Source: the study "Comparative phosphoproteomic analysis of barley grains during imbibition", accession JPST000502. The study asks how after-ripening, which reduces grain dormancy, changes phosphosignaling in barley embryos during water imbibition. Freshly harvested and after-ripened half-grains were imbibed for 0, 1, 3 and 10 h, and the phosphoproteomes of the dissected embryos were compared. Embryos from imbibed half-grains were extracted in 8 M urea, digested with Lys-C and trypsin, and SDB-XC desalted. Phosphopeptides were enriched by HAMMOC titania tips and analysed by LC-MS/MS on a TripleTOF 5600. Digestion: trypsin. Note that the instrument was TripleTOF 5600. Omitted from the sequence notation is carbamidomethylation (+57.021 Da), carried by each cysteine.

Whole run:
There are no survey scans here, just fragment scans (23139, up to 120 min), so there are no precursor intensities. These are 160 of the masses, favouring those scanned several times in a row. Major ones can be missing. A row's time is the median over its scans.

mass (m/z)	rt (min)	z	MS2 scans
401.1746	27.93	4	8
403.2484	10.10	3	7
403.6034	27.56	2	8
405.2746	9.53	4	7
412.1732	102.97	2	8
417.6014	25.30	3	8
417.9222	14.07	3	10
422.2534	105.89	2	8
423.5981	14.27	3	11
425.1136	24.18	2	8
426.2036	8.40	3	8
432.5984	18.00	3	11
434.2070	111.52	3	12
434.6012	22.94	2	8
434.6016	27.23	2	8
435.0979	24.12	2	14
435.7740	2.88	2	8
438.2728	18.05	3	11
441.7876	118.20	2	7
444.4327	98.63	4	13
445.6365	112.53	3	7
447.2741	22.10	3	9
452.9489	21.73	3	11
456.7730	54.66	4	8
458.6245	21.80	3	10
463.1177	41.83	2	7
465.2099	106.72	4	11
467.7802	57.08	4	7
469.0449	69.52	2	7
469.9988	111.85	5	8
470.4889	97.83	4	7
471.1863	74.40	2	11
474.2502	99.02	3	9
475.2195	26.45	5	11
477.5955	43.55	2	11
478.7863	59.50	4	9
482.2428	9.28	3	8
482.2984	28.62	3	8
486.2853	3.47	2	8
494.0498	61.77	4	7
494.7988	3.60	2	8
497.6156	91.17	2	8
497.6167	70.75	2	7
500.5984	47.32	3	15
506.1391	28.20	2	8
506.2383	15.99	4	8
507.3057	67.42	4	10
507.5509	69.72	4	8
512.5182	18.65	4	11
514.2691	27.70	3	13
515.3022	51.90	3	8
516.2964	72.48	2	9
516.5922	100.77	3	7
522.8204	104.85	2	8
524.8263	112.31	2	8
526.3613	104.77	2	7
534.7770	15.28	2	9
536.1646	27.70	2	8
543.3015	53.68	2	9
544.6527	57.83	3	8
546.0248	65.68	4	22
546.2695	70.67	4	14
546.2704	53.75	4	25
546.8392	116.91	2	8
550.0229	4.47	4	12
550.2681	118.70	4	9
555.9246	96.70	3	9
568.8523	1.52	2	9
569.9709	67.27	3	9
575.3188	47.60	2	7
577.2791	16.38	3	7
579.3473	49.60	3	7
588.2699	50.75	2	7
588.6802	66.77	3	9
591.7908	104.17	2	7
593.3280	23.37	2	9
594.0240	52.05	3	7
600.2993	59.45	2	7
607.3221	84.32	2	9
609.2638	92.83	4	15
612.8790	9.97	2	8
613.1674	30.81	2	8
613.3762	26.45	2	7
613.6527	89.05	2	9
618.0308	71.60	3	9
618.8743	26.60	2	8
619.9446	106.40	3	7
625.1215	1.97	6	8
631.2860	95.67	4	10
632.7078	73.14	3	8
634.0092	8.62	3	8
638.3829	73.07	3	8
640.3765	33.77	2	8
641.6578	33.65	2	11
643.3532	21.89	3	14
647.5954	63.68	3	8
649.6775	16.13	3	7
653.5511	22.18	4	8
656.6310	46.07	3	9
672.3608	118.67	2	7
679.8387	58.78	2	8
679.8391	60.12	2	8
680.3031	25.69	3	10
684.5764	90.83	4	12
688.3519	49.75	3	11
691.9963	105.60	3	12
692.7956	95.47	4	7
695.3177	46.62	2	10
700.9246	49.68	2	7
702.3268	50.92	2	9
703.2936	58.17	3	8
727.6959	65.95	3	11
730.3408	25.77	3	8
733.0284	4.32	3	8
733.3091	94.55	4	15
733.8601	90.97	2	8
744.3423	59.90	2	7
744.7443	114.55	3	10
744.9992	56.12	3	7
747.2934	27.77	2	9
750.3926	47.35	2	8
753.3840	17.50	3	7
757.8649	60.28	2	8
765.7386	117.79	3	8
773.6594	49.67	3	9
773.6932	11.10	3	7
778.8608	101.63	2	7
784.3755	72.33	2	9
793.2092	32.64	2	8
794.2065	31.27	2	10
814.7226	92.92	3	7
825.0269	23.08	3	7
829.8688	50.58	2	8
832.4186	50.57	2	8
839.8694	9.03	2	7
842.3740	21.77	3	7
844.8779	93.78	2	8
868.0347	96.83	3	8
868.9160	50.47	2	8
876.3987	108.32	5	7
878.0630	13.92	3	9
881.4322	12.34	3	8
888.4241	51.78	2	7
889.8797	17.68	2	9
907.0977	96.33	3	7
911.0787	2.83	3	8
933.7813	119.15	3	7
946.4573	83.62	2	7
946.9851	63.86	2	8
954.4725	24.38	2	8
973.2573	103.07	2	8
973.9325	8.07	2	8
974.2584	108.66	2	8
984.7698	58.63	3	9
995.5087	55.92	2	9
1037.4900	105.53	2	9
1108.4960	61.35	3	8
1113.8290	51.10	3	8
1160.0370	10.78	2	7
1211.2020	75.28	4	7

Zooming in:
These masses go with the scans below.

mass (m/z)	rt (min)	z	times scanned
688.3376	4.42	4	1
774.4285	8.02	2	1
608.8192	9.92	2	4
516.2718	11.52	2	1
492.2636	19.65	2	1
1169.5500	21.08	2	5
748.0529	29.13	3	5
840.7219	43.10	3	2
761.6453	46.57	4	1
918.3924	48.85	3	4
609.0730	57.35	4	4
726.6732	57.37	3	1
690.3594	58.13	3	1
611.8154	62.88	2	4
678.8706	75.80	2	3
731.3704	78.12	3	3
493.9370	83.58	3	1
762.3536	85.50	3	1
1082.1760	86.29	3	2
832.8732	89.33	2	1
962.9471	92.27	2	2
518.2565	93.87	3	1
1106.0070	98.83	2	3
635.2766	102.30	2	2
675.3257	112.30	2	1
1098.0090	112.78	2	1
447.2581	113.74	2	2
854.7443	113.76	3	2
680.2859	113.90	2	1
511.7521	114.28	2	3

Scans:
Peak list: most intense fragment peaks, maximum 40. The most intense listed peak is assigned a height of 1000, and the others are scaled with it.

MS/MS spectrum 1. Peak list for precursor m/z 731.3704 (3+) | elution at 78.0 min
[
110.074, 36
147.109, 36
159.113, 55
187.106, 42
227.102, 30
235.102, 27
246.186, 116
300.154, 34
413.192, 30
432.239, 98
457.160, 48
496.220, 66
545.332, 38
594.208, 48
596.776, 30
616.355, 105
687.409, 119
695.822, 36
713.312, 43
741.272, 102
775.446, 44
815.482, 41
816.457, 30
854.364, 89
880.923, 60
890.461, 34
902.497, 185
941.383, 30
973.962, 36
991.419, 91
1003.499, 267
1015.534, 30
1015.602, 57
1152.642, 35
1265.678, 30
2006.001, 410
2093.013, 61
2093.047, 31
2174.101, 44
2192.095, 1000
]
Possible sequences: {"VSPEDDHFLHLSQAALGEVK": "very strong"}
Peak assignments: 246.186 y2+, 432.239 y4+, 545.332 y5+, 616.355 y6+, 687.409 y7+, 902.497 y9+, 1152.642 y11+, 890.461 y16++, 2006.001 y18+, 1003.499 y18++, 2093.013 y19+, 187.106 b2+, 880.923 b16++, 973.962 b18++, 159.113 a2+, 2192.095 parent+, 227.102 int(PE), 300.154 int(LGE), 110.074 imm(H)

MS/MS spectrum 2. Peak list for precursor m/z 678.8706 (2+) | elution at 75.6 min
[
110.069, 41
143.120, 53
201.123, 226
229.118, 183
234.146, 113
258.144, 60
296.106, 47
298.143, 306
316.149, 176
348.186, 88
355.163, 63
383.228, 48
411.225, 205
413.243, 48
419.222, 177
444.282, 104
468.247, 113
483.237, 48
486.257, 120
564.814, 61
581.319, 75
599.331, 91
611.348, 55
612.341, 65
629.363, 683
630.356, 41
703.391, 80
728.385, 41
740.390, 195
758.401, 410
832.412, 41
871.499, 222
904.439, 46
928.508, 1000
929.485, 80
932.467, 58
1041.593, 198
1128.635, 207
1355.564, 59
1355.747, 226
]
Possible sequences: {"DLSLGIEPLANSK": "very strong"}
Peak assignments: 234.146 y2+, 348.186 y3+, 419.222 y4+, 629.363 y6+, 758.401 y7+, 871.499 y8+, 928.508 y9+, 1041.593 y10+, 1128.635 y11+, 564.814 y11++, 229.118 b2+, 316.149 b3+, 486.257 b5+, 599.331 b6+, 728.385 b7+, 611.348 y6-H2O+, 612.341 y6-NH3+, 740.390 y7-H2O+, 298.143 b3-H2O+, 411.225 b4-H2O+, 468.247 b5-H2O+, 581.319 b6-H2O+, 201.123 a2+, 258.144 int(SLG)

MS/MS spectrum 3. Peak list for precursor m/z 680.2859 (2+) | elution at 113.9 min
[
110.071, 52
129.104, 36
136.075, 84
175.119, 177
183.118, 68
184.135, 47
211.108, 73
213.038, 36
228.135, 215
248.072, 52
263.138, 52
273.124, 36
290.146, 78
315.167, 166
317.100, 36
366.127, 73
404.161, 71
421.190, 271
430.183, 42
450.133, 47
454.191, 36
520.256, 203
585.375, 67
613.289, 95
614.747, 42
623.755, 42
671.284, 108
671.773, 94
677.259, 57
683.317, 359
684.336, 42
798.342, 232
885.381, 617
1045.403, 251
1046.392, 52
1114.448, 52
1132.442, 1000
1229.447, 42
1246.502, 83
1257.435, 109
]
Possible sequences: {"LNSCSDYVMDR": "very strong"}
Peak assignments: 175.119 y1+, 290.146 y2+, 421.190 y3+, 520.256 y4+, 683.317 y5+, 798.342 y6+, 885.381 y7+, 1045.403 y8+, 1132.442 y9+, 1246.502 y10+, 623.755 y10++, 228.135 b2+, 315.167 b3+, 677.259 b6+, 273.124 y2-NH3+, 404.161 y3-NH3+, 1114.448 y9-H2O+, 1229.447 y10-NH3+, 614.747 y10-H2O++, 211.108 b2-NH3+, 671.284 parent-H2O++, 671.773 parent-NH3++, 248.072 int(SC), 263.138 int(YV), 450.133 int(SCSD), 136.075 imm(Y)

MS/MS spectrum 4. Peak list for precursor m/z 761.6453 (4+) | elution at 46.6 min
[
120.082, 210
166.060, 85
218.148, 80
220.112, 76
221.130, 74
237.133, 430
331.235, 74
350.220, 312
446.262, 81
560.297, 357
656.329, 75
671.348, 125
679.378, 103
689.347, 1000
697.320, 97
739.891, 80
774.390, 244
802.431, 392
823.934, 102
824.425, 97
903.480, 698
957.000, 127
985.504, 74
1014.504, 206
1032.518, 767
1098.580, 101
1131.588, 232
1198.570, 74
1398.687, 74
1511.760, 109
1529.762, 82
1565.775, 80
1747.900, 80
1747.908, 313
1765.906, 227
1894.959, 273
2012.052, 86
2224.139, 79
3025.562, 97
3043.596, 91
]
Possible sequences: {"VHILTDGRDVLDGSSVTFVETLENDLAK": "very strong"}
Peak assignments: 218.148 y2+, 331.235 y3+, 446.262 y4+, 560.297 y5+, 689.347 y6+, 802.431 y7+, 903.480 y8+, 1032.518 y9+, 1131.588 y10+, 237.133 b2+, 350.220 b3+, 679.378 b6+, 739.891 b14++, 1565.775 b15+, 1765.906 b17+, 957.000 b18++, 2012.052 b19+, 671.348 b19+++, 1014.504 y9-H2O+, 774.390 b15-H2O++, 823.934 b16-H2O++, 824.425 b16-NH3++, 1747.900 b17-H2O+, 1894.959 b18-H2O+, 2224.139 b21-H2O+, 120.082 imm(F)

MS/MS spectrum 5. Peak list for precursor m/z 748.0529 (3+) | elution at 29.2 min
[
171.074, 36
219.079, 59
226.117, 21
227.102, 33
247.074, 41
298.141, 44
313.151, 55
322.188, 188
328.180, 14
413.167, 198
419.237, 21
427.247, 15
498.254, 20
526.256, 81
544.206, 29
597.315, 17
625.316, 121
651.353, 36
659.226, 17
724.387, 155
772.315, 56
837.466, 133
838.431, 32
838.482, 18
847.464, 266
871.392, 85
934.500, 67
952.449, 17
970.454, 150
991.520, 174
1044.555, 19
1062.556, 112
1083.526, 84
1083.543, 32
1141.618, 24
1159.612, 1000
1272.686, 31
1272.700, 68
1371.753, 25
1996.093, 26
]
Possible sequences: {"DMPEADIVVLPAGSPVTLDFR": "very strong"}
Peak assignments: 322.188 y2+, 651.353 y5+, 847.464 y7+, 934.500 y8+, 991.520 y9+, 1062.556 y10+, 1159.612 y11+, 1272.700 y12+, 1371.753 y13+, 1996.093 y19+, 247.074 b2+, 544.206 b5+, 659.226 b6+, 772.315 b7+, 871.392 b8+, 970.454 b9+, 1083.543 b10+, 1044.555 y10-H2O+, 1141.618 y11-H2O+, 952.449 b9-H2O+, 219.079 a2+, 226.117 int(PAG), 227.102 int(PE), 298.141 int(PEA), 313.151 int(PAGS), 413.167 int(PEAD), 625.316 int(PEADIV)

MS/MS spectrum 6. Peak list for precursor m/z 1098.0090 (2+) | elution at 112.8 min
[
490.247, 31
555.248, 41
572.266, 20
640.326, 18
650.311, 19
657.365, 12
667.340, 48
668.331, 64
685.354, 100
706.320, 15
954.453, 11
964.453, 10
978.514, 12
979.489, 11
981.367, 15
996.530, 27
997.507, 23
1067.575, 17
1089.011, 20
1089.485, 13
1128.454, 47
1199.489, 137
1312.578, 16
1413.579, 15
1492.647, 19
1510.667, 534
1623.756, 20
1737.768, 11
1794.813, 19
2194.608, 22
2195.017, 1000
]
Possible sequences: {"ESALGNIPTIAFCDTDSPMR": "very strong"}
Peak assignments: 490.247 y4+, 706.320 y6+, 981.367 y8+, 1128.454 y9+, 1199.489 y10+, 1312.578 y11+, 1510.667 y13+, 1623.756 y14+, 1737.768 y15+, 1794.813 y16+, 954.453 y17++, 572.266 b6+, 685.354 b7+, 996.530 b10+, 1067.575 b11+, 1492.647 y13-H2O+, 555.248 b6-NH3+, 667.340 b7-H2O+, 668.331 b7-NH3+, 978.514 b10-H2O+, 1089.011 parent-H2O++, 1089.485 parent-NH3++, 2195.017 parent+

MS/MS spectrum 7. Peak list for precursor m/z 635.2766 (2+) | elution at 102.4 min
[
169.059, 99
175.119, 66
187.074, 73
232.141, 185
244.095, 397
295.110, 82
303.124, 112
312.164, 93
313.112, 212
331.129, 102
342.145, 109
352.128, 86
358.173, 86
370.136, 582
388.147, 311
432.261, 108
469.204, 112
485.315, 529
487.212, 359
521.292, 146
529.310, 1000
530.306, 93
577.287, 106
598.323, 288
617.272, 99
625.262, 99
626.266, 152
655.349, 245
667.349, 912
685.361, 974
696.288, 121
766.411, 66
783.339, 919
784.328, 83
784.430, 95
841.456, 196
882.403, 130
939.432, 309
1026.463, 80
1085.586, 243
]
Possible sequences: {"[Acetyl]-SGGSGVSS[Phospho]PSLGR": "very strong"}
Peak assignments: 175.119 y1+, 232.141 y2+, 432.261 y4+, 529.310 y5+, 783.339 y7+, 882.403 y8+, 939.432 y9+, 1026.463 y10+, 187.074 b2+, 244.095 b3+, 331.129 b4+, 388.147 b5+, 487.212 b6+, 598.323 y6-H3PO4+, 685.361 y7-H3PO4+, 784.430 y8-H3PO4+, 841.456 y9-H3PO4+, 169.059 b2-H2O+, 313.112 b4-H2O+, 370.136 b5-H2O+, 469.204 b6-H2O+, 626.266 parent-H2O++

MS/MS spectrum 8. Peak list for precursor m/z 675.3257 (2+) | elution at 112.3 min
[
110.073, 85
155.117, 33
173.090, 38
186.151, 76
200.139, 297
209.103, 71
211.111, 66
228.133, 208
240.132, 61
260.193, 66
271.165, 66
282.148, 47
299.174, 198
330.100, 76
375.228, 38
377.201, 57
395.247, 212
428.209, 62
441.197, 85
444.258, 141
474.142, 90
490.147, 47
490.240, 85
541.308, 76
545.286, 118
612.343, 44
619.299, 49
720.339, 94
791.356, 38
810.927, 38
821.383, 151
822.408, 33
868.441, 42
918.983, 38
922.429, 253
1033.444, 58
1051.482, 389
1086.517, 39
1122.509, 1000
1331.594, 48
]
Possible sequences: {"NLAETTTEDDLK": "very strong"}
Peak assignments: 260.193 y2+, 375.228 y3+, 619.299 y5+, 720.339 y6+, 821.383 y7+, 922.429 y8+, 1051.482 y9+, 1122.509 y10+, 228.133 b2+, 299.174 b3+, 428.209 b4+, 211.111 b2-NH3+, 282.148 b3-NH3+, 200.139 a2+

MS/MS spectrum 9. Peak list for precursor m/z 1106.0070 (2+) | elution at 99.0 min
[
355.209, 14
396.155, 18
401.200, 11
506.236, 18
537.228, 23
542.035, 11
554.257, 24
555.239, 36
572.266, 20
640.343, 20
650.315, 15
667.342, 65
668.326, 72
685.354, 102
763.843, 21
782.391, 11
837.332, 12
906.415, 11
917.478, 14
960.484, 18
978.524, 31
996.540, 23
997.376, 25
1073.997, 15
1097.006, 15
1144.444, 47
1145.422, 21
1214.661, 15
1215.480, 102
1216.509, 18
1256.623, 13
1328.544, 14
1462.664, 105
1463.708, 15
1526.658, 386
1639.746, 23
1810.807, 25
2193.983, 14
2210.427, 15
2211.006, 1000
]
Relative to scan 6, this peptide measures about 16.00 Da heavier. Recurring here: that scan's b6+, b7+ and b10+. Shifted by that mass: that scan's y4+ to 506.236, y8+ to 997.376, y9+ to 1144.444, y10+ to 1215.480, y13+ to 1526.658.
Possible sequences: {"ESALGNIPTIAFCDTDSPM[Oxidation]R": "very strong"}
Peak assignments: 506.236 y4+, 837.332 y7+, 997.376 y8+, 1144.444 y9+, 1215.480 y10+, 1328.544 y11+, 1526.658 y13+, 763.843 y13++, 1639.746 y14+, 1810.807 y16+, 401.200 b4+, 572.266 b6+, 685.354 b7+, 782.391 b8+, 996.540 b10+, 1214.661 b12+, 355.209 y3-CH4SO+, 1462.664 y13-CH4SO+, 554.257 b6-H2O+, 555.239 b6-NH3+, 667.342 b7-H2O+, 668.326 b7-NH3+, 978.524 b10-H2O+, 1097.006 parent-H2O++, 2211.006 parent+

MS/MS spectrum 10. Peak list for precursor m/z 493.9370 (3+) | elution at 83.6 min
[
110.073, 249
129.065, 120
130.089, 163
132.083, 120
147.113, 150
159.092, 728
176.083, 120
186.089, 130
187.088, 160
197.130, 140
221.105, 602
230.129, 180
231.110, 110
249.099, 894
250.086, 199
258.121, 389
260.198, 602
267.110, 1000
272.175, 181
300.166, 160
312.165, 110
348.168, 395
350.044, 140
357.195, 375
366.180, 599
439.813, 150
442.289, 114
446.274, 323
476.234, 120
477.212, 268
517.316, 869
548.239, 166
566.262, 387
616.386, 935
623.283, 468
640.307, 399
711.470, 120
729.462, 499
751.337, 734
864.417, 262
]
Possible sequences: {"EHVEAGQIVAWLK": "very strong"}
Peak assignments: 147.113 y1+, 260.198 y2+, 446.274 y3+, 517.316 y4+, 616.386 y5+, 729.462 y6+, 267.110 b2+, 366.180 b3+, 566.262 b5+, 623.283 b6+, 751.337 b7+, 864.417 b8+, 130.089 y1-NH3+, 249.099 b2-H2O+, 348.168 b3-H2O+, 477.212 b4-H2O+, 548.239 b5-H2O+, 129.065 int(AG), 186.089 int(GQ), 357.195 int(VAW), 110.073 imm(H), 159.092 imm(W)

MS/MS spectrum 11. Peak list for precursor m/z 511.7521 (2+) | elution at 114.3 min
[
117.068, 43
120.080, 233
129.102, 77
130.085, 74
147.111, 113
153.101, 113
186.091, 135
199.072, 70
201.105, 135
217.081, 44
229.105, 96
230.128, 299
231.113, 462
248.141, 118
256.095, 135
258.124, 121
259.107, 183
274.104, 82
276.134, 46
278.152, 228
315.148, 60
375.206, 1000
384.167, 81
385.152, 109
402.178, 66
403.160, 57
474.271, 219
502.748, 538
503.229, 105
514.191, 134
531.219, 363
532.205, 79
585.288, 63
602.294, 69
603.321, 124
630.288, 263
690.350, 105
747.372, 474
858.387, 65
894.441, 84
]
Possible sequences: {"QFGSEVPMK": "very strong"}
Peak assignments: 147.111 y1+, 278.152 y2+, 375.206 y3+, 474.271 y4+, 603.321 y5+, 690.350 y6+, 747.372 y7+, 894.441 y8+, 276.134 b2+, 129.102 y1-H2O+, 130.085 y1-NH3+, 258.124 b2-H2O+, 259.107 b2-NH3+, 315.148 b3-H2O+, 402.178 b4-H2O+, 403.160 b4-NH3+, 531.219 b5-H2O+, 532.205 b5-NH3+, 630.288 b6-H2O+, 858.387 b8-H2O+, 248.141 a2+, 502.748 parent-H2O++, 199.072 int(SE-H2O), 217.081 int(SE), 256.095 int(GSE-H2O), 274.104 int(GSE), 120.080 imm(F)

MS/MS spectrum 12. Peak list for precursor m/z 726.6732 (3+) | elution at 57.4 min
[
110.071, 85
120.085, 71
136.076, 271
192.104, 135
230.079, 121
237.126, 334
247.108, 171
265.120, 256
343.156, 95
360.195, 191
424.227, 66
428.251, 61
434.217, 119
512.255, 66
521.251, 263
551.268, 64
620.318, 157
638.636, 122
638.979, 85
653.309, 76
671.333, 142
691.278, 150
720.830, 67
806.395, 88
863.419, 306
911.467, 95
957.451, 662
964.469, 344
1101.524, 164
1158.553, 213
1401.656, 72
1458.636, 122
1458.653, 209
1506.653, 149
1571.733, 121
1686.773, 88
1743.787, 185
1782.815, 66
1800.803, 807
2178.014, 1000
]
Possible sequences: {"YTIGGDLGGGEGHTGWVSCVR": "very strong"}
Peak assignments: 434.217 y3+, 521.251 y4+, 620.318 y5+, 806.395 y6+, 863.419 y7+, 964.469 y8+, 1101.524 y9+, 551.268 y9++, 1158.553 y10+, 1458.653 y14+, 1571.733 y15+, 1686.773 y16+, 1743.787 y17+, 1800.803 y18+, 957.451 y19++, 638.636 y19+++, 265.120 b2+, 720.830 y14-H2O++, 1782.815 y18-H2O+, 247.108 b2-H2O+, 360.195 b3-H2O+, 237.126 a2+, 2178.014 parent+, 230.079 int(GGD), 110.071 imm(H), 136.076 imm(Y)

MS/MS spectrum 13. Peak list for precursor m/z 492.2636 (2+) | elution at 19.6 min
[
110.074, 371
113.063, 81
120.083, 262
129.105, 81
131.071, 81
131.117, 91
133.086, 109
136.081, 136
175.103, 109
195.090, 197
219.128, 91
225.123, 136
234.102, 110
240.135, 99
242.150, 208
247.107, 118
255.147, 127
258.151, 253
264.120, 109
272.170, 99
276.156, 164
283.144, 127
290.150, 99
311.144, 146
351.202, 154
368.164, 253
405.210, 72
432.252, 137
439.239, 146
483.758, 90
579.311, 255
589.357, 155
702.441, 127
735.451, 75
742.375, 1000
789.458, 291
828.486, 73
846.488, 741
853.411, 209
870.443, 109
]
Possible sequences: {"LQYFGVEK": "very strong"}
Peak assignments: 276.156 y2+, 432.252 y4+, 579.311 y5+, 742.375 y6+, 870.443 y7+, 242.150 b2+, 405.210 b3+, 853.411 y7-NH3+, 225.123 b2-NH3+, 483.758 parent-NH3++, 120.083 imm(F)

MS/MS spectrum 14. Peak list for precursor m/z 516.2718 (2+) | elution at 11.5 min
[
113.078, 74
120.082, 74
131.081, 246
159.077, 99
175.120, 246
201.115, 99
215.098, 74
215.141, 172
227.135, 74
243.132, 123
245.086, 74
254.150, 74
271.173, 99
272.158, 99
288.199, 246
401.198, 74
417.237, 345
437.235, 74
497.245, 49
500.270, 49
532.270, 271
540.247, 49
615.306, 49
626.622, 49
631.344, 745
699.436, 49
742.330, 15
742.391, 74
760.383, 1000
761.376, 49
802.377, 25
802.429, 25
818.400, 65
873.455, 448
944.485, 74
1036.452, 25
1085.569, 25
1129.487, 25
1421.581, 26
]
Possible sequences: {"SALEVDEIR": "very strong"}
Peak assignments: 175.120 y1+, 288.199 y2+, 532.270 y4+, 631.344 y5+, 760.383 y6+, 873.455 y7+, 437.235 y7++, 159.077 b2+, 272.158 b3+, 401.198 b4+, 500.270 b5+, 615.306 b6+, 271.173 y2-NH3+, 254.150 b3-H2O+, 131.081 a2+, 243.132 int(LE)

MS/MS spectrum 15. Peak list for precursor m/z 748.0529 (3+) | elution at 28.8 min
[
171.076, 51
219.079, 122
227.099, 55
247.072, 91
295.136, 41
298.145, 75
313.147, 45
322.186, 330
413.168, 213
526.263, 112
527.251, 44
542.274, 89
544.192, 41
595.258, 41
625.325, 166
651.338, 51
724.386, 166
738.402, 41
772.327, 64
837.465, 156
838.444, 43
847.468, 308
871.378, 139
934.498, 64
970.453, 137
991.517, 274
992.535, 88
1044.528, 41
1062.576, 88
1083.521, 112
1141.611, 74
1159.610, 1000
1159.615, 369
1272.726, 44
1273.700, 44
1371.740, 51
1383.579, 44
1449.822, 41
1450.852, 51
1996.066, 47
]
Same precursor as scan 5 and at about the same time. Shared peaks include that scan's y5+, y7+, y8+, y9+, y10+, y11+, y13+ and y19+.
Possible sequences: {"DMPEADIVVLPAGSPVTLDFR": "very strong"}
Peak assignments: 322.186 y2+, 651.338 y5+, 847.468 y7+, 934.498 y8+, 991.517 y9+, 1062.576 y10+, 1159.610 y11+, 1371.740 y13+, 1996.066 y19+, 247.072 b2+, 772.327 b7+, 871.378 b8+, 970.453 b9+, 1083.521 b10+, 1044.528 y10-H2O+, 1141.611 y11-H2O+, 219.079 a2+, 413.168 int(PEAD)

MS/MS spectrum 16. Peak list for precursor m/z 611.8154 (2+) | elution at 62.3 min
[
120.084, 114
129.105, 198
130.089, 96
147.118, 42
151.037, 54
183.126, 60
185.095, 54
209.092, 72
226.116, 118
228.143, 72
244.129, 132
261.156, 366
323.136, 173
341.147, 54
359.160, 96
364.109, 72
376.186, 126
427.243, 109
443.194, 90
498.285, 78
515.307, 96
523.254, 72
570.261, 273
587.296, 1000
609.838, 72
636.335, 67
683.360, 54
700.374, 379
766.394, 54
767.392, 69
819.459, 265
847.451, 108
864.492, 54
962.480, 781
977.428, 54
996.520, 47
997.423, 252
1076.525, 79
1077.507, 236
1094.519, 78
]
Possible sequences: {"RAPFDLFDNK": "very strong"}
Peak assignments: 261.156 y2+, 376.186 y3+, 523.254 y4+, 636.335 y5+, 228.143 b2+, 587.296 b5+, 700.374 b6+, 847.451 b7+, 962.480 b8+, 1076.525 b9+, 244.129 y2-NH3+, 359.160 y3-NH3+, 570.261 b5-NH3+, 683.360 b6-NH3+, 819.459 a7+, 120.084 imm(F)

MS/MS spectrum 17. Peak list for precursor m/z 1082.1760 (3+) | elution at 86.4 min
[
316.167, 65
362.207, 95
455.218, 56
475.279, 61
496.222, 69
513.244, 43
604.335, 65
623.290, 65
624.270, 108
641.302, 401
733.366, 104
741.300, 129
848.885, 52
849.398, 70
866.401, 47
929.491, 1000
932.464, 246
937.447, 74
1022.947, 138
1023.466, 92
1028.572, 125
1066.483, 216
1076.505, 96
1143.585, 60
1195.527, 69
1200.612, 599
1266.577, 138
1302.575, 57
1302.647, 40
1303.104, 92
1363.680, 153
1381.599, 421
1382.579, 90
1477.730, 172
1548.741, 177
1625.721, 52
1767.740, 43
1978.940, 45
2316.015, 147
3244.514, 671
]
Possible sequences: {"QQQQQPQAEEADPFAANYGDVPVEEIQSK": "very strong"}
Peak assignments: 362.207 y3+, 475.279 y4+, 604.335 y5+, 733.366 y6+, 929.491 y8+, 1028.572 y9+, 1143.585 y10+, 1200.612 y11+, 1363.680 y12+, 1477.730 y13+, 1548.741 y14+, 932.464 y17++, 1978.940 y18+, 513.244 b4+, 641.302 b5+, 866.401 b7+, 937.447 b8+, 1066.483 b9+, 1195.527 b10+, 1266.577 b11+, 1381.599 b12+, 1625.721 b14+, 2316.015 b21+, 496.222 b4-NH3+, 623.290 b5-H2O+, 624.270 b5-NH3+, 849.398 b7-NH3+, 1076.505 parent-NH3+++, 3244.514 parent+, 316.167 int(PFA)

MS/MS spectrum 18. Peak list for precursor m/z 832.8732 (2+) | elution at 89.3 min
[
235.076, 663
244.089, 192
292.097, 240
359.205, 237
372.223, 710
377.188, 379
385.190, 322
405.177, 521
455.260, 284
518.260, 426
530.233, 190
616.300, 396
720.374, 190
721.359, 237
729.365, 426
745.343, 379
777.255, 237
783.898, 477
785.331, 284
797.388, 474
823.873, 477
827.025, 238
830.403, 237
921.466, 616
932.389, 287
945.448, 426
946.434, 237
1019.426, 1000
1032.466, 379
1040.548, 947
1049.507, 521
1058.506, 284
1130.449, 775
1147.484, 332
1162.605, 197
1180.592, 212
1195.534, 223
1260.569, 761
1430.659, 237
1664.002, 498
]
Possible sequences: {"M[Oxidation]SGLLQSFTMT[Phospho]PQK": "strong", "M[Oxidation]SGLLQSFT[Phospho]MTPQK": "very weak"}
Peak assignments, taking the likeliest candidate: 372.223 y3+, 785.331 y6+, 932.389 y7+, 1019.426 y8+, 1147.484 y9+, 1260.569 y10+, 1430.659 y12+, 235.076 b2+, 292.097 b3+, 405.177 b4+, 518.260 b5+, 455.260 y4-H3PO4+, 921.466 y8-H3PO4+, 1049.507 y9-H3PO4+, 1130.449 y9-NH3+, 1162.605 y10-H3PO4+, 1195.534 b11-H3PO4+, 377.188 a4+, 783.898 parent-H3PO4++, 823.873 parent-H2O++

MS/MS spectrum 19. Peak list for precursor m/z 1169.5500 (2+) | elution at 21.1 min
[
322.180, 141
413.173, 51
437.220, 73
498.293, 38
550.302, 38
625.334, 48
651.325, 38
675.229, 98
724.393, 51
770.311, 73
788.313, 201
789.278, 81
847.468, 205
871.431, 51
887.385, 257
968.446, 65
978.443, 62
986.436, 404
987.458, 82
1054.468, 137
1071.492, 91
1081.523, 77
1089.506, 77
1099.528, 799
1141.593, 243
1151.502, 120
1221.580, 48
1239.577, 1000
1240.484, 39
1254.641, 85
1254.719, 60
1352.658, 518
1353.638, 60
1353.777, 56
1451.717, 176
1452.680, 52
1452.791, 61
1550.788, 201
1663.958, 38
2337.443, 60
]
Possible sequences: {"DM[Oxidation]PEADIVVLPAGS[Phospho]PVTLDFR": "strong"}
Peak assignments: 437.220 y3+, 550.302 y4+, 847.468 y7+, 1071.492 y9+, 1239.577 y11+, 1352.658 y12+, 1451.717 y13+, 1550.788 y14+, 675.229 b6+, 788.313 b7+, 887.385 b8+, 986.436 b9+, 1099.528 b10+, 1054.468 y9-NH3+, 1141.593 y11-H3PO4+, 1221.580 y11-H2O+, 1353.777 y13-H3PO4+, 770.311 b7-H2O+, 968.446 b9-H2O+, 1081.523 b10-H2O+

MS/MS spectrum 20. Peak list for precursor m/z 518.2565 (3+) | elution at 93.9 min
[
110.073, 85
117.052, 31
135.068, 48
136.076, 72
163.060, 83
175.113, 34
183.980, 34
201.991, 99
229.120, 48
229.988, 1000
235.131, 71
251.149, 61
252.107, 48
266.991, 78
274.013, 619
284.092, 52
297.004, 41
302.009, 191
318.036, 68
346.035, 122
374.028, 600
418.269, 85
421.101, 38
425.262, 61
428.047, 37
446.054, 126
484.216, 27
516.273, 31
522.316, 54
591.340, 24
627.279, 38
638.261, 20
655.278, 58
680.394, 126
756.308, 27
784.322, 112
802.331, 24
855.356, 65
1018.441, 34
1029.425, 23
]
Possible sequences: {"EESRGNEAYVASIK": "weak"}
Peak assignments: 418.269 y4+, 680.394 y6+, 802.331 b7+, 484.216 b4-H2O+, 655.278 b6-H2O+, 784.322 b7-H2O+, 855.356 b8-H2O+, 1018.441 b9-H2O+, 136.076 imm(Y)

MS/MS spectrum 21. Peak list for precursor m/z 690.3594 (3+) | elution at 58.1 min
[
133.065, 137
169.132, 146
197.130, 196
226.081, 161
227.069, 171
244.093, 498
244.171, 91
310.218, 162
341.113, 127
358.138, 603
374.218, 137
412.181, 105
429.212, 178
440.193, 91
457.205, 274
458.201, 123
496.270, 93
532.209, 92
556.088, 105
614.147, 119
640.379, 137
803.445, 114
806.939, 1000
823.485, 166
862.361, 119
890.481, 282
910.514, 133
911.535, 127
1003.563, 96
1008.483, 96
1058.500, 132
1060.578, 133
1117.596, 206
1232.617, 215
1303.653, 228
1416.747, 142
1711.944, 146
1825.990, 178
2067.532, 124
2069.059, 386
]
Possible sequences: {"DQNVPVIADGGISYSGHIVK": "very strong"}
Peak assignments: 640.379 y6+, 803.445 y7+, 890.481 y8+, 1003.563 y9+, 1060.578 y10+, 1117.596 y11+, 1232.617 y12+, 1303.653 y13+, 1416.747 y14+, 806.939 y16++, 1711.944 y17+, 1825.990 y18+, 244.093 b2+, 358.138 b3+, 457.205 b4+, 226.081 b2-H2O+, 227.069 b2-NH3+, 341.113 b3-NH3+, 429.212 a4+, 2069.059 parent+, 169.132 int(VP-CO), 197.130 int(VP)

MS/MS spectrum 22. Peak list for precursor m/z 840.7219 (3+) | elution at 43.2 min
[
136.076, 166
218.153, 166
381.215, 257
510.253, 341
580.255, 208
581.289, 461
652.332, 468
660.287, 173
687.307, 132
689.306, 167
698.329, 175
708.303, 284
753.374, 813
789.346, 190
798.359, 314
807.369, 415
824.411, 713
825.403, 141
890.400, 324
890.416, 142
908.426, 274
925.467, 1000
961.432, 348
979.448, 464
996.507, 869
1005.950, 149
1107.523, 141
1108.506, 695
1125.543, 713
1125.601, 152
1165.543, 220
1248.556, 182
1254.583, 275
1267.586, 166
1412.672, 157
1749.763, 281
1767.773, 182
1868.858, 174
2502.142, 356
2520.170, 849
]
Possible sequences: {"DAGAHGAQVTAEGTEEATATAAEYAK": "very strong"}
Peak assignments: 218.153 y2+, 381.215 y3+, 510.253 y4+, 581.289 y5+, 652.332 y6+, 753.374 y7+, 824.411 y8+, 925.467 y9+, 996.507 y10+, 1125.543 y11+, 1254.583 y12+, 1412.672 y14+, 580.255 b7+, 708.303 b8+, 807.369 b9+, 908.426 b10+, 979.448 b11+, 1108.506 b12+, 1165.543 b13+, 798.359 b17++, 1767.773 b19+, 1868.858 b20+, 1005.950 b22++, 1107.523 y11-H2O+, 698.329 y14-NH3++, 890.416 b10-H2O+, 961.432 b11-H2O+, 1248.556 b14-H2O+, 689.306 b15-H2O++, 789.346 b17-H2O++, 1749.763 b19-H2O+, 2520.170 parent+, 136.076 imm(Y)

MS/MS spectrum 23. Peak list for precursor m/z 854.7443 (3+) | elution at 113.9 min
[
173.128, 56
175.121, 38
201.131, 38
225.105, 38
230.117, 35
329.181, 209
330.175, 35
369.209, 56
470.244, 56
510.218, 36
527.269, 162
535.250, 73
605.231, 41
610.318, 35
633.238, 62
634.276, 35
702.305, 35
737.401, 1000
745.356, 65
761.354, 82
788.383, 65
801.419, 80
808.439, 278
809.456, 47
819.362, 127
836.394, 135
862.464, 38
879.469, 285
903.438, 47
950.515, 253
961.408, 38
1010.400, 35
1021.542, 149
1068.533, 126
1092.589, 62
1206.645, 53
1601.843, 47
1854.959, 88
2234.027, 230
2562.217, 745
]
Possible sequences: {"SLQPDS[Phospho]PGVFFTNAAAAAPLGSAHR": "very strong"}
Peak assignments: 175.121 y1+, 470.244 y4+, 527.269 y5+, 737.401 y7+, 369.209 y7++, 808.439 y8+, 879.469 y9+, 950.515 y10+, 1021.542 y11+, 1092.589 y12+, 1206.645 y13+, 1601.843 y16+, 801.419 y16++, 1854.959 y19+, 2234.027 y22+, 745.356 y22+++, 329.181 b3+, 961.408 b9+, 862.464 y9-NH3+, 1068.533 y22-H3PO4++, 173.128 a2+, 2562.217 parent+

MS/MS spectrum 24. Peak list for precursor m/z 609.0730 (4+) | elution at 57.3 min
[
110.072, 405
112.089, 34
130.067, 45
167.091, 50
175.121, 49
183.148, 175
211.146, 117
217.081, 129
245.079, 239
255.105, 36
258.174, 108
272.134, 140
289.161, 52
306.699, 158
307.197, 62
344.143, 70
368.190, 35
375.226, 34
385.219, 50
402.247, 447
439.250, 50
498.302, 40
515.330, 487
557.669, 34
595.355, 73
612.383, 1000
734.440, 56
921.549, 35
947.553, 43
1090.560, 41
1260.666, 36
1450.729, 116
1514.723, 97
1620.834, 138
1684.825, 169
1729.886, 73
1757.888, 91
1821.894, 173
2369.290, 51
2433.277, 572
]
Possible sequences: {"DEVASM[Oxidation]DRRPLLDLGHPLLNR": "strong"}
Peak assignments: 175.121 y1+, 289.161 y2+, 402.247 y3+, 515.330 y4+, 612.383 y5+, 306.699 y5++, 375.226 y6++, 245.079 b2+, 344.143 b3+, 1514.723 b13+, 1684.825 b15+, 1821.894 b16+, 272.134 y2-NH3+, 385.219 y3-NH3+, 498.302 y4-NH3+, 595.355 y5-NH3+, 1450.729 b13-CH4SO+, 1620.834 b15-CH4SO+, 1757.888 b16-CH4SO+, 217.081 a2+, 2433.277 parent+, 183.148 int(PL-CO), 211.146 int(PL), 110.072 imm(H)

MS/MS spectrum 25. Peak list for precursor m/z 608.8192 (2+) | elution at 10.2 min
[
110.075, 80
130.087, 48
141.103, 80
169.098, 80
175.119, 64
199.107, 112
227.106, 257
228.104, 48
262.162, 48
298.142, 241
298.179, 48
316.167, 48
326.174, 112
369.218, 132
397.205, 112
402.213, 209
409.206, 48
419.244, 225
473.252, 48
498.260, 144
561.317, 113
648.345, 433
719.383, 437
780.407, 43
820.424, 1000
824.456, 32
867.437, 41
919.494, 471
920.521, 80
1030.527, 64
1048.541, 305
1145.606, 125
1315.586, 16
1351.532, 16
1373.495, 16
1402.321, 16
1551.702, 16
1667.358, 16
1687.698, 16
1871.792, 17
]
Possible sequences: {"PAEVQNFVQGK": "weak"}
Peak assignments: 820.424 y7+, 919.494 y8+, 1048.541 y9+, 169.098 b2+, 298.142 b3+, 397.205 b4+, 130.087 y1-NH3+, 402.213 y7-NH3++, 1030.527 y9-H2O+, 867.437 b8-H2O+, 141.103 a2+

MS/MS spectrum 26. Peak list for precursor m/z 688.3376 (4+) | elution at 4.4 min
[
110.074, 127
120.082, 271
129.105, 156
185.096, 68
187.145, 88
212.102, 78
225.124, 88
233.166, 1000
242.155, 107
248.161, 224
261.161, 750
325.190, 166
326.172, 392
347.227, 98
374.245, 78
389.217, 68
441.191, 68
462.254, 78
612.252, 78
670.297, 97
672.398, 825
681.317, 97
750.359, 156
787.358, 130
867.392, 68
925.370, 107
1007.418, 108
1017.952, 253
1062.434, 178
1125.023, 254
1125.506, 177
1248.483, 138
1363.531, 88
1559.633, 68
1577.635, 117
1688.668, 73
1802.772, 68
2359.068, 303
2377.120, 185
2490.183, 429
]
Possible sequences: {"LFIQTIDADHEDRFDFDPLDVTK": "strong"}
Peak assignments: 248.161 y2+, 347.227 y3+, 462.254 y4+, 672.398 y6+, 1017.952 y17++, 1125.023 y19++, 750.359 y19+++, 2377.120 y20+, 2490.183 y21+, 261.161 b2+, 374.245 b3+, 2359.068 y20-H2O+, 233.166 a2+, 326.172 int(DPL), 389.217 int(FIQ), 110.074 imm(H), 120.082 imm(F)

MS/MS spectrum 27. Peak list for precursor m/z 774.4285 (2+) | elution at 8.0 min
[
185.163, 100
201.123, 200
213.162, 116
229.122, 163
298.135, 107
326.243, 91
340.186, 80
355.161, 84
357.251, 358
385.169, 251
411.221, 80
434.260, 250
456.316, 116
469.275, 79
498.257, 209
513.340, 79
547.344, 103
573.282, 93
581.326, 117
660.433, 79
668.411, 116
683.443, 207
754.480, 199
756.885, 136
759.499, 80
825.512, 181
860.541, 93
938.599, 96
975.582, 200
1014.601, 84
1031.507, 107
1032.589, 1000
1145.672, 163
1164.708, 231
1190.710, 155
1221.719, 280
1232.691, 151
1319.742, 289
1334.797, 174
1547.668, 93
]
Possible sequences: {"DLSSIGDTVIISVTK": "very strong"}
Peak assignments: 434.260 y4+, 547.344 y5+, 660.433 y6+, 759.499 y7+, 860.541 y8+, 975.582 y9+, 1032.589 y10+, 1145.672 y11+, 1232.691 y12+, 1319.742 y13+, 229.122 b2+, 573.282 b6+, 1014.601 y10-H2O+, 298.135 b3-H2O+, 385.169 b4-H2O+, 498.257 b5-H2O+, 201.123 a2+
Likely co-fragmented peptide: VILGPELAAGLGVPLK (2+, m/z 773.98): 326.243 b3+, 357.251 y3+, 456.316 y4+, 513.340 y5+, 683.443 y7+, 754.480 y8+, 825.512 y9+, 938.599 y10+, 1190.710 b13+, 1221.719 y13+, 1334.797 y14+

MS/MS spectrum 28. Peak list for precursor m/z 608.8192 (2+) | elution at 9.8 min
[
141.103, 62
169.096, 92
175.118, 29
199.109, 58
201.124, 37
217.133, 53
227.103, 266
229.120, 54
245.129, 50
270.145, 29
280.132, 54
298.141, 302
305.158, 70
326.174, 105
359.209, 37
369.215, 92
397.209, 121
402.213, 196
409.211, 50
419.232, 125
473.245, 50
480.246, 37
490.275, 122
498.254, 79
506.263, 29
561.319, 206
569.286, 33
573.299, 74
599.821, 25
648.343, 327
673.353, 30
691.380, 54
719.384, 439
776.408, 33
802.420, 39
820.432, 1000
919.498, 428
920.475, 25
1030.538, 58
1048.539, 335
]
Possible sequences: {"PAEVQNFVQGK": "weak"}
Peak assignments: 820.432 y7+, 919.498 y8+, 1048.539 y9+, 169.096 b2+, 298.141 b3+, 397.209 b4+, 1030.538 y9-H2O+, 280.132 b3-H2O+, 141.103 a2+, 270.145 a3+, 369.215 a4+, 599.821 parent-H2O++, 201.124 int(EV-CO), 229.120 int(EV)

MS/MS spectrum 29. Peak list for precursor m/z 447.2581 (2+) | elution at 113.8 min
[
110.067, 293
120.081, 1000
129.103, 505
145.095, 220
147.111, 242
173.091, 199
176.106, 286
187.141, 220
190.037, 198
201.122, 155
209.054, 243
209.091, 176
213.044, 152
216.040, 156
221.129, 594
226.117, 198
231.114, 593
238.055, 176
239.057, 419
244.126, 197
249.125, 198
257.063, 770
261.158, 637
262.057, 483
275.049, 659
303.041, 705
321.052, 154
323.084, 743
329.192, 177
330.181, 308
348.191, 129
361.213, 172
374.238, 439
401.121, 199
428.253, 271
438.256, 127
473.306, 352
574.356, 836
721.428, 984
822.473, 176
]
Possible sequences: {"ATFTVINK": "very strong"}
Peak assignments: 147.111 y1+, 261.158 y2+, 374.238 y3+, 473.306 y4+, 574.356 y5+, 721.428 y6+, 361.213 y6++, 822.473 y7+, 173.091 b2+, 129.103 y1-H2O+, 244.126 y2-NH3+, 145.095 a2+, 438.256 parent-H2O++, 330.181 int(FTV-H2O), 348.191 int(FTV), 120.081 imm(F)

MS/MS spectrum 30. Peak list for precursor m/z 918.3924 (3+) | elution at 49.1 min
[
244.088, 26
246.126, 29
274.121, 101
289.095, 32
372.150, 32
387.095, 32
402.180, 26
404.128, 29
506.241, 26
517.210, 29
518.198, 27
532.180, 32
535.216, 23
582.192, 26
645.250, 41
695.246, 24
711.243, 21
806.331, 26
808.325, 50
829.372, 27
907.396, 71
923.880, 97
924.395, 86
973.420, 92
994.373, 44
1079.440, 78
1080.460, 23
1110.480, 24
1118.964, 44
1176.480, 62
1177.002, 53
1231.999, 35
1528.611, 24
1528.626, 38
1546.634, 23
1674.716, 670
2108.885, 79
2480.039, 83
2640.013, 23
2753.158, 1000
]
Possible sequences: {"ICQDQYVGDPGPICRPWECCDK": "very strong"}
Peak assignments: 582.192 y4+, 711.243 y5+, 994.373 y7+, 1674.716 y13+, 923.880 y15++, 973.420 y16++, 2108.885 y17+, 1118.964 y18++, 2480.039 y20+, 274.121 b2+, 402.180 b3+, 517.210 b4+, 808.325 b6+, 907.396 b7+, 1079.440 b9+, 1176.480 b10+, 1110.480 y18-NH3++, 1231.999 y20-NH3++, 246.126 a2+, 2753.158 parent+, 289.095 int(CQ), 372.150 int(QDQ), 532.180 int(CQDQ), 535.216 int(QDQY)

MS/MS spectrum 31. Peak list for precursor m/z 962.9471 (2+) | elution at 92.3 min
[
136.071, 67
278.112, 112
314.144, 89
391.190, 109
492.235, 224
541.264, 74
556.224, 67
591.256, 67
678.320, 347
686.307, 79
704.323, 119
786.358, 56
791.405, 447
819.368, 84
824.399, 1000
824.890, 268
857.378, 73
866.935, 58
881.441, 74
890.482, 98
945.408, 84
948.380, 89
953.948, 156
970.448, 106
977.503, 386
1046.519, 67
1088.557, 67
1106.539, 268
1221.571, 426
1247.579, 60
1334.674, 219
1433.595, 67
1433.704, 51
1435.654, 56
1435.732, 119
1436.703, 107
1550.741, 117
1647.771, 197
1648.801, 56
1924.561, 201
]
Possible sequences: {"YNPDTLDESVLWTESR": "very strong"}
Peak assignments: 391.190 y3+, 492.235 y4+, 678.320 y5+, 791.405 y6+, 890.482 y7+, 977.503 y8+, 1106.539 y9+, 1221.571 y10+, 1334.674 y11+, 1435.732 y12+, 1550.741 y13+, 1647.771 y14+, 824.399 y14++, 278.112 b2+, 704.323 b6+, 819.368 b7+, 948.380 b8+, 1247.579 b11+, 1088.557 y9-H2O+, 686.307 b6-H2O+, 953.948 parent-H2O++

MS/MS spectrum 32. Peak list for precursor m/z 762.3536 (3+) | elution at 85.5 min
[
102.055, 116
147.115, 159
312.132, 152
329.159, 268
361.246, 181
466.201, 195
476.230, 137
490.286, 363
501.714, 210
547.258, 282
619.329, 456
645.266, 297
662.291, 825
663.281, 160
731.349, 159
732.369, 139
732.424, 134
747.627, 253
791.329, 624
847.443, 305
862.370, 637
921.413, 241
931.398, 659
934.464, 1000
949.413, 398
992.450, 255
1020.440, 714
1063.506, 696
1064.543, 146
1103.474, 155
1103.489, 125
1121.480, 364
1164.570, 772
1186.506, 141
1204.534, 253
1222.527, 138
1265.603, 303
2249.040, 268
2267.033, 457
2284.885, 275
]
Possible sequences: {"RGDFADEASATTESDIEETLK": "very strong"}
Peak assignments: 147.115 y1+, 361.246 y3+, 490.286 y4+, 619.329 y5+, 732.424 y6+, 847.443 y7+, 934.464 y8+, 1063.506 y9+, 1164.570 y10+, 1265.603 y11+, 329.159 b3+, 476.230 b4+, 547.258 b5+, 662.291 b6+, 791.329 b7+, 862.370 b8+, 949.413 b9+, 1020.440 b10+, 1121.480 b11+, 1222.527 b12+, 312.132 b3-NH3+, 645.266 b6-NH3+, 931.398 b9-H2O+, 466.201 b9-H2O++, 501.714 b10-H2O++, 1103.474 b11-H2O+, 1204.534 b12-H2O+, 921.413 a9+, 992.450 a10+, 102.055 imm(E)

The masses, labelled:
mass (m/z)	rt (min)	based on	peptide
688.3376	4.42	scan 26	LFIQTIDADHEDRFDFDPLDVTK
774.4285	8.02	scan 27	DLSSIGDTVIISVTK
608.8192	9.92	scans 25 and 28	PAEVQNFVQGK (uncertain)
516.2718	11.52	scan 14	SALEVDEIR
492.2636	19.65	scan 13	LQYFGVEK
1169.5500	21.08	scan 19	DM[Oxidation]PEADIVVLPAGS[Phospho]PVTLDFR
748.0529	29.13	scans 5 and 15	DMPEADIVVLPAGSPVTLDFR
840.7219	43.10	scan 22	DAGAHGAQVTAEGTEEATATAAEYAK
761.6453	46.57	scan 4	VHILTDGRDVLDGSSVTFVETLENDLAK
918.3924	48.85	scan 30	ICQDQYVGDPGPICRPWECCDK
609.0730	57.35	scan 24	DEVASM[Oxidation]DRRPLLDLGHPLLNR
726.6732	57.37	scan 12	YTIGGDLGGGEGHTGWVSCVR
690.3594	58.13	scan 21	DQNVPVIADGGISYSGHIVK
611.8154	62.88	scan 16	RAPFDLFDNK
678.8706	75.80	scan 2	DLSLGIEPLANSK
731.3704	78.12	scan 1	VSPEDDHFLHLSQAALGEVK
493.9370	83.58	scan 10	EHVEAGQIVAWLK
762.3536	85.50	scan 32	RGDFADEASATTESDIEETLK
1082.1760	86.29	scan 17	QQQQQPQAEEADPFAANYGDVPVEEIQSK
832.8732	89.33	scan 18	M[Oxidation]SGLLQSFTMT[Phospho]PQK (site uncertain)
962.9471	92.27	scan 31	YNPDTLDESVLWTESR
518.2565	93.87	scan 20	EESRGNEAYVASIK (uncertain)
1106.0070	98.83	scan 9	ESALGNIPTIAFCDTDSPM[Oxidation]R
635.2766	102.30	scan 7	[Acetyl]-SGGSGVSS[Phospho]PSLGR
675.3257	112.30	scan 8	NLAETTTEDDLK
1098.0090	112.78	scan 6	ESALGNIPTIAFCDTDSPMR
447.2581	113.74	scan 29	ATFTVINK
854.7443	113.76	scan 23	SLQPDS[Phospho]PGVFFTNAAAAAPLGSAHR
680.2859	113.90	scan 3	LNSCSDYVMDR
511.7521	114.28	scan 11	QFGSEVPMK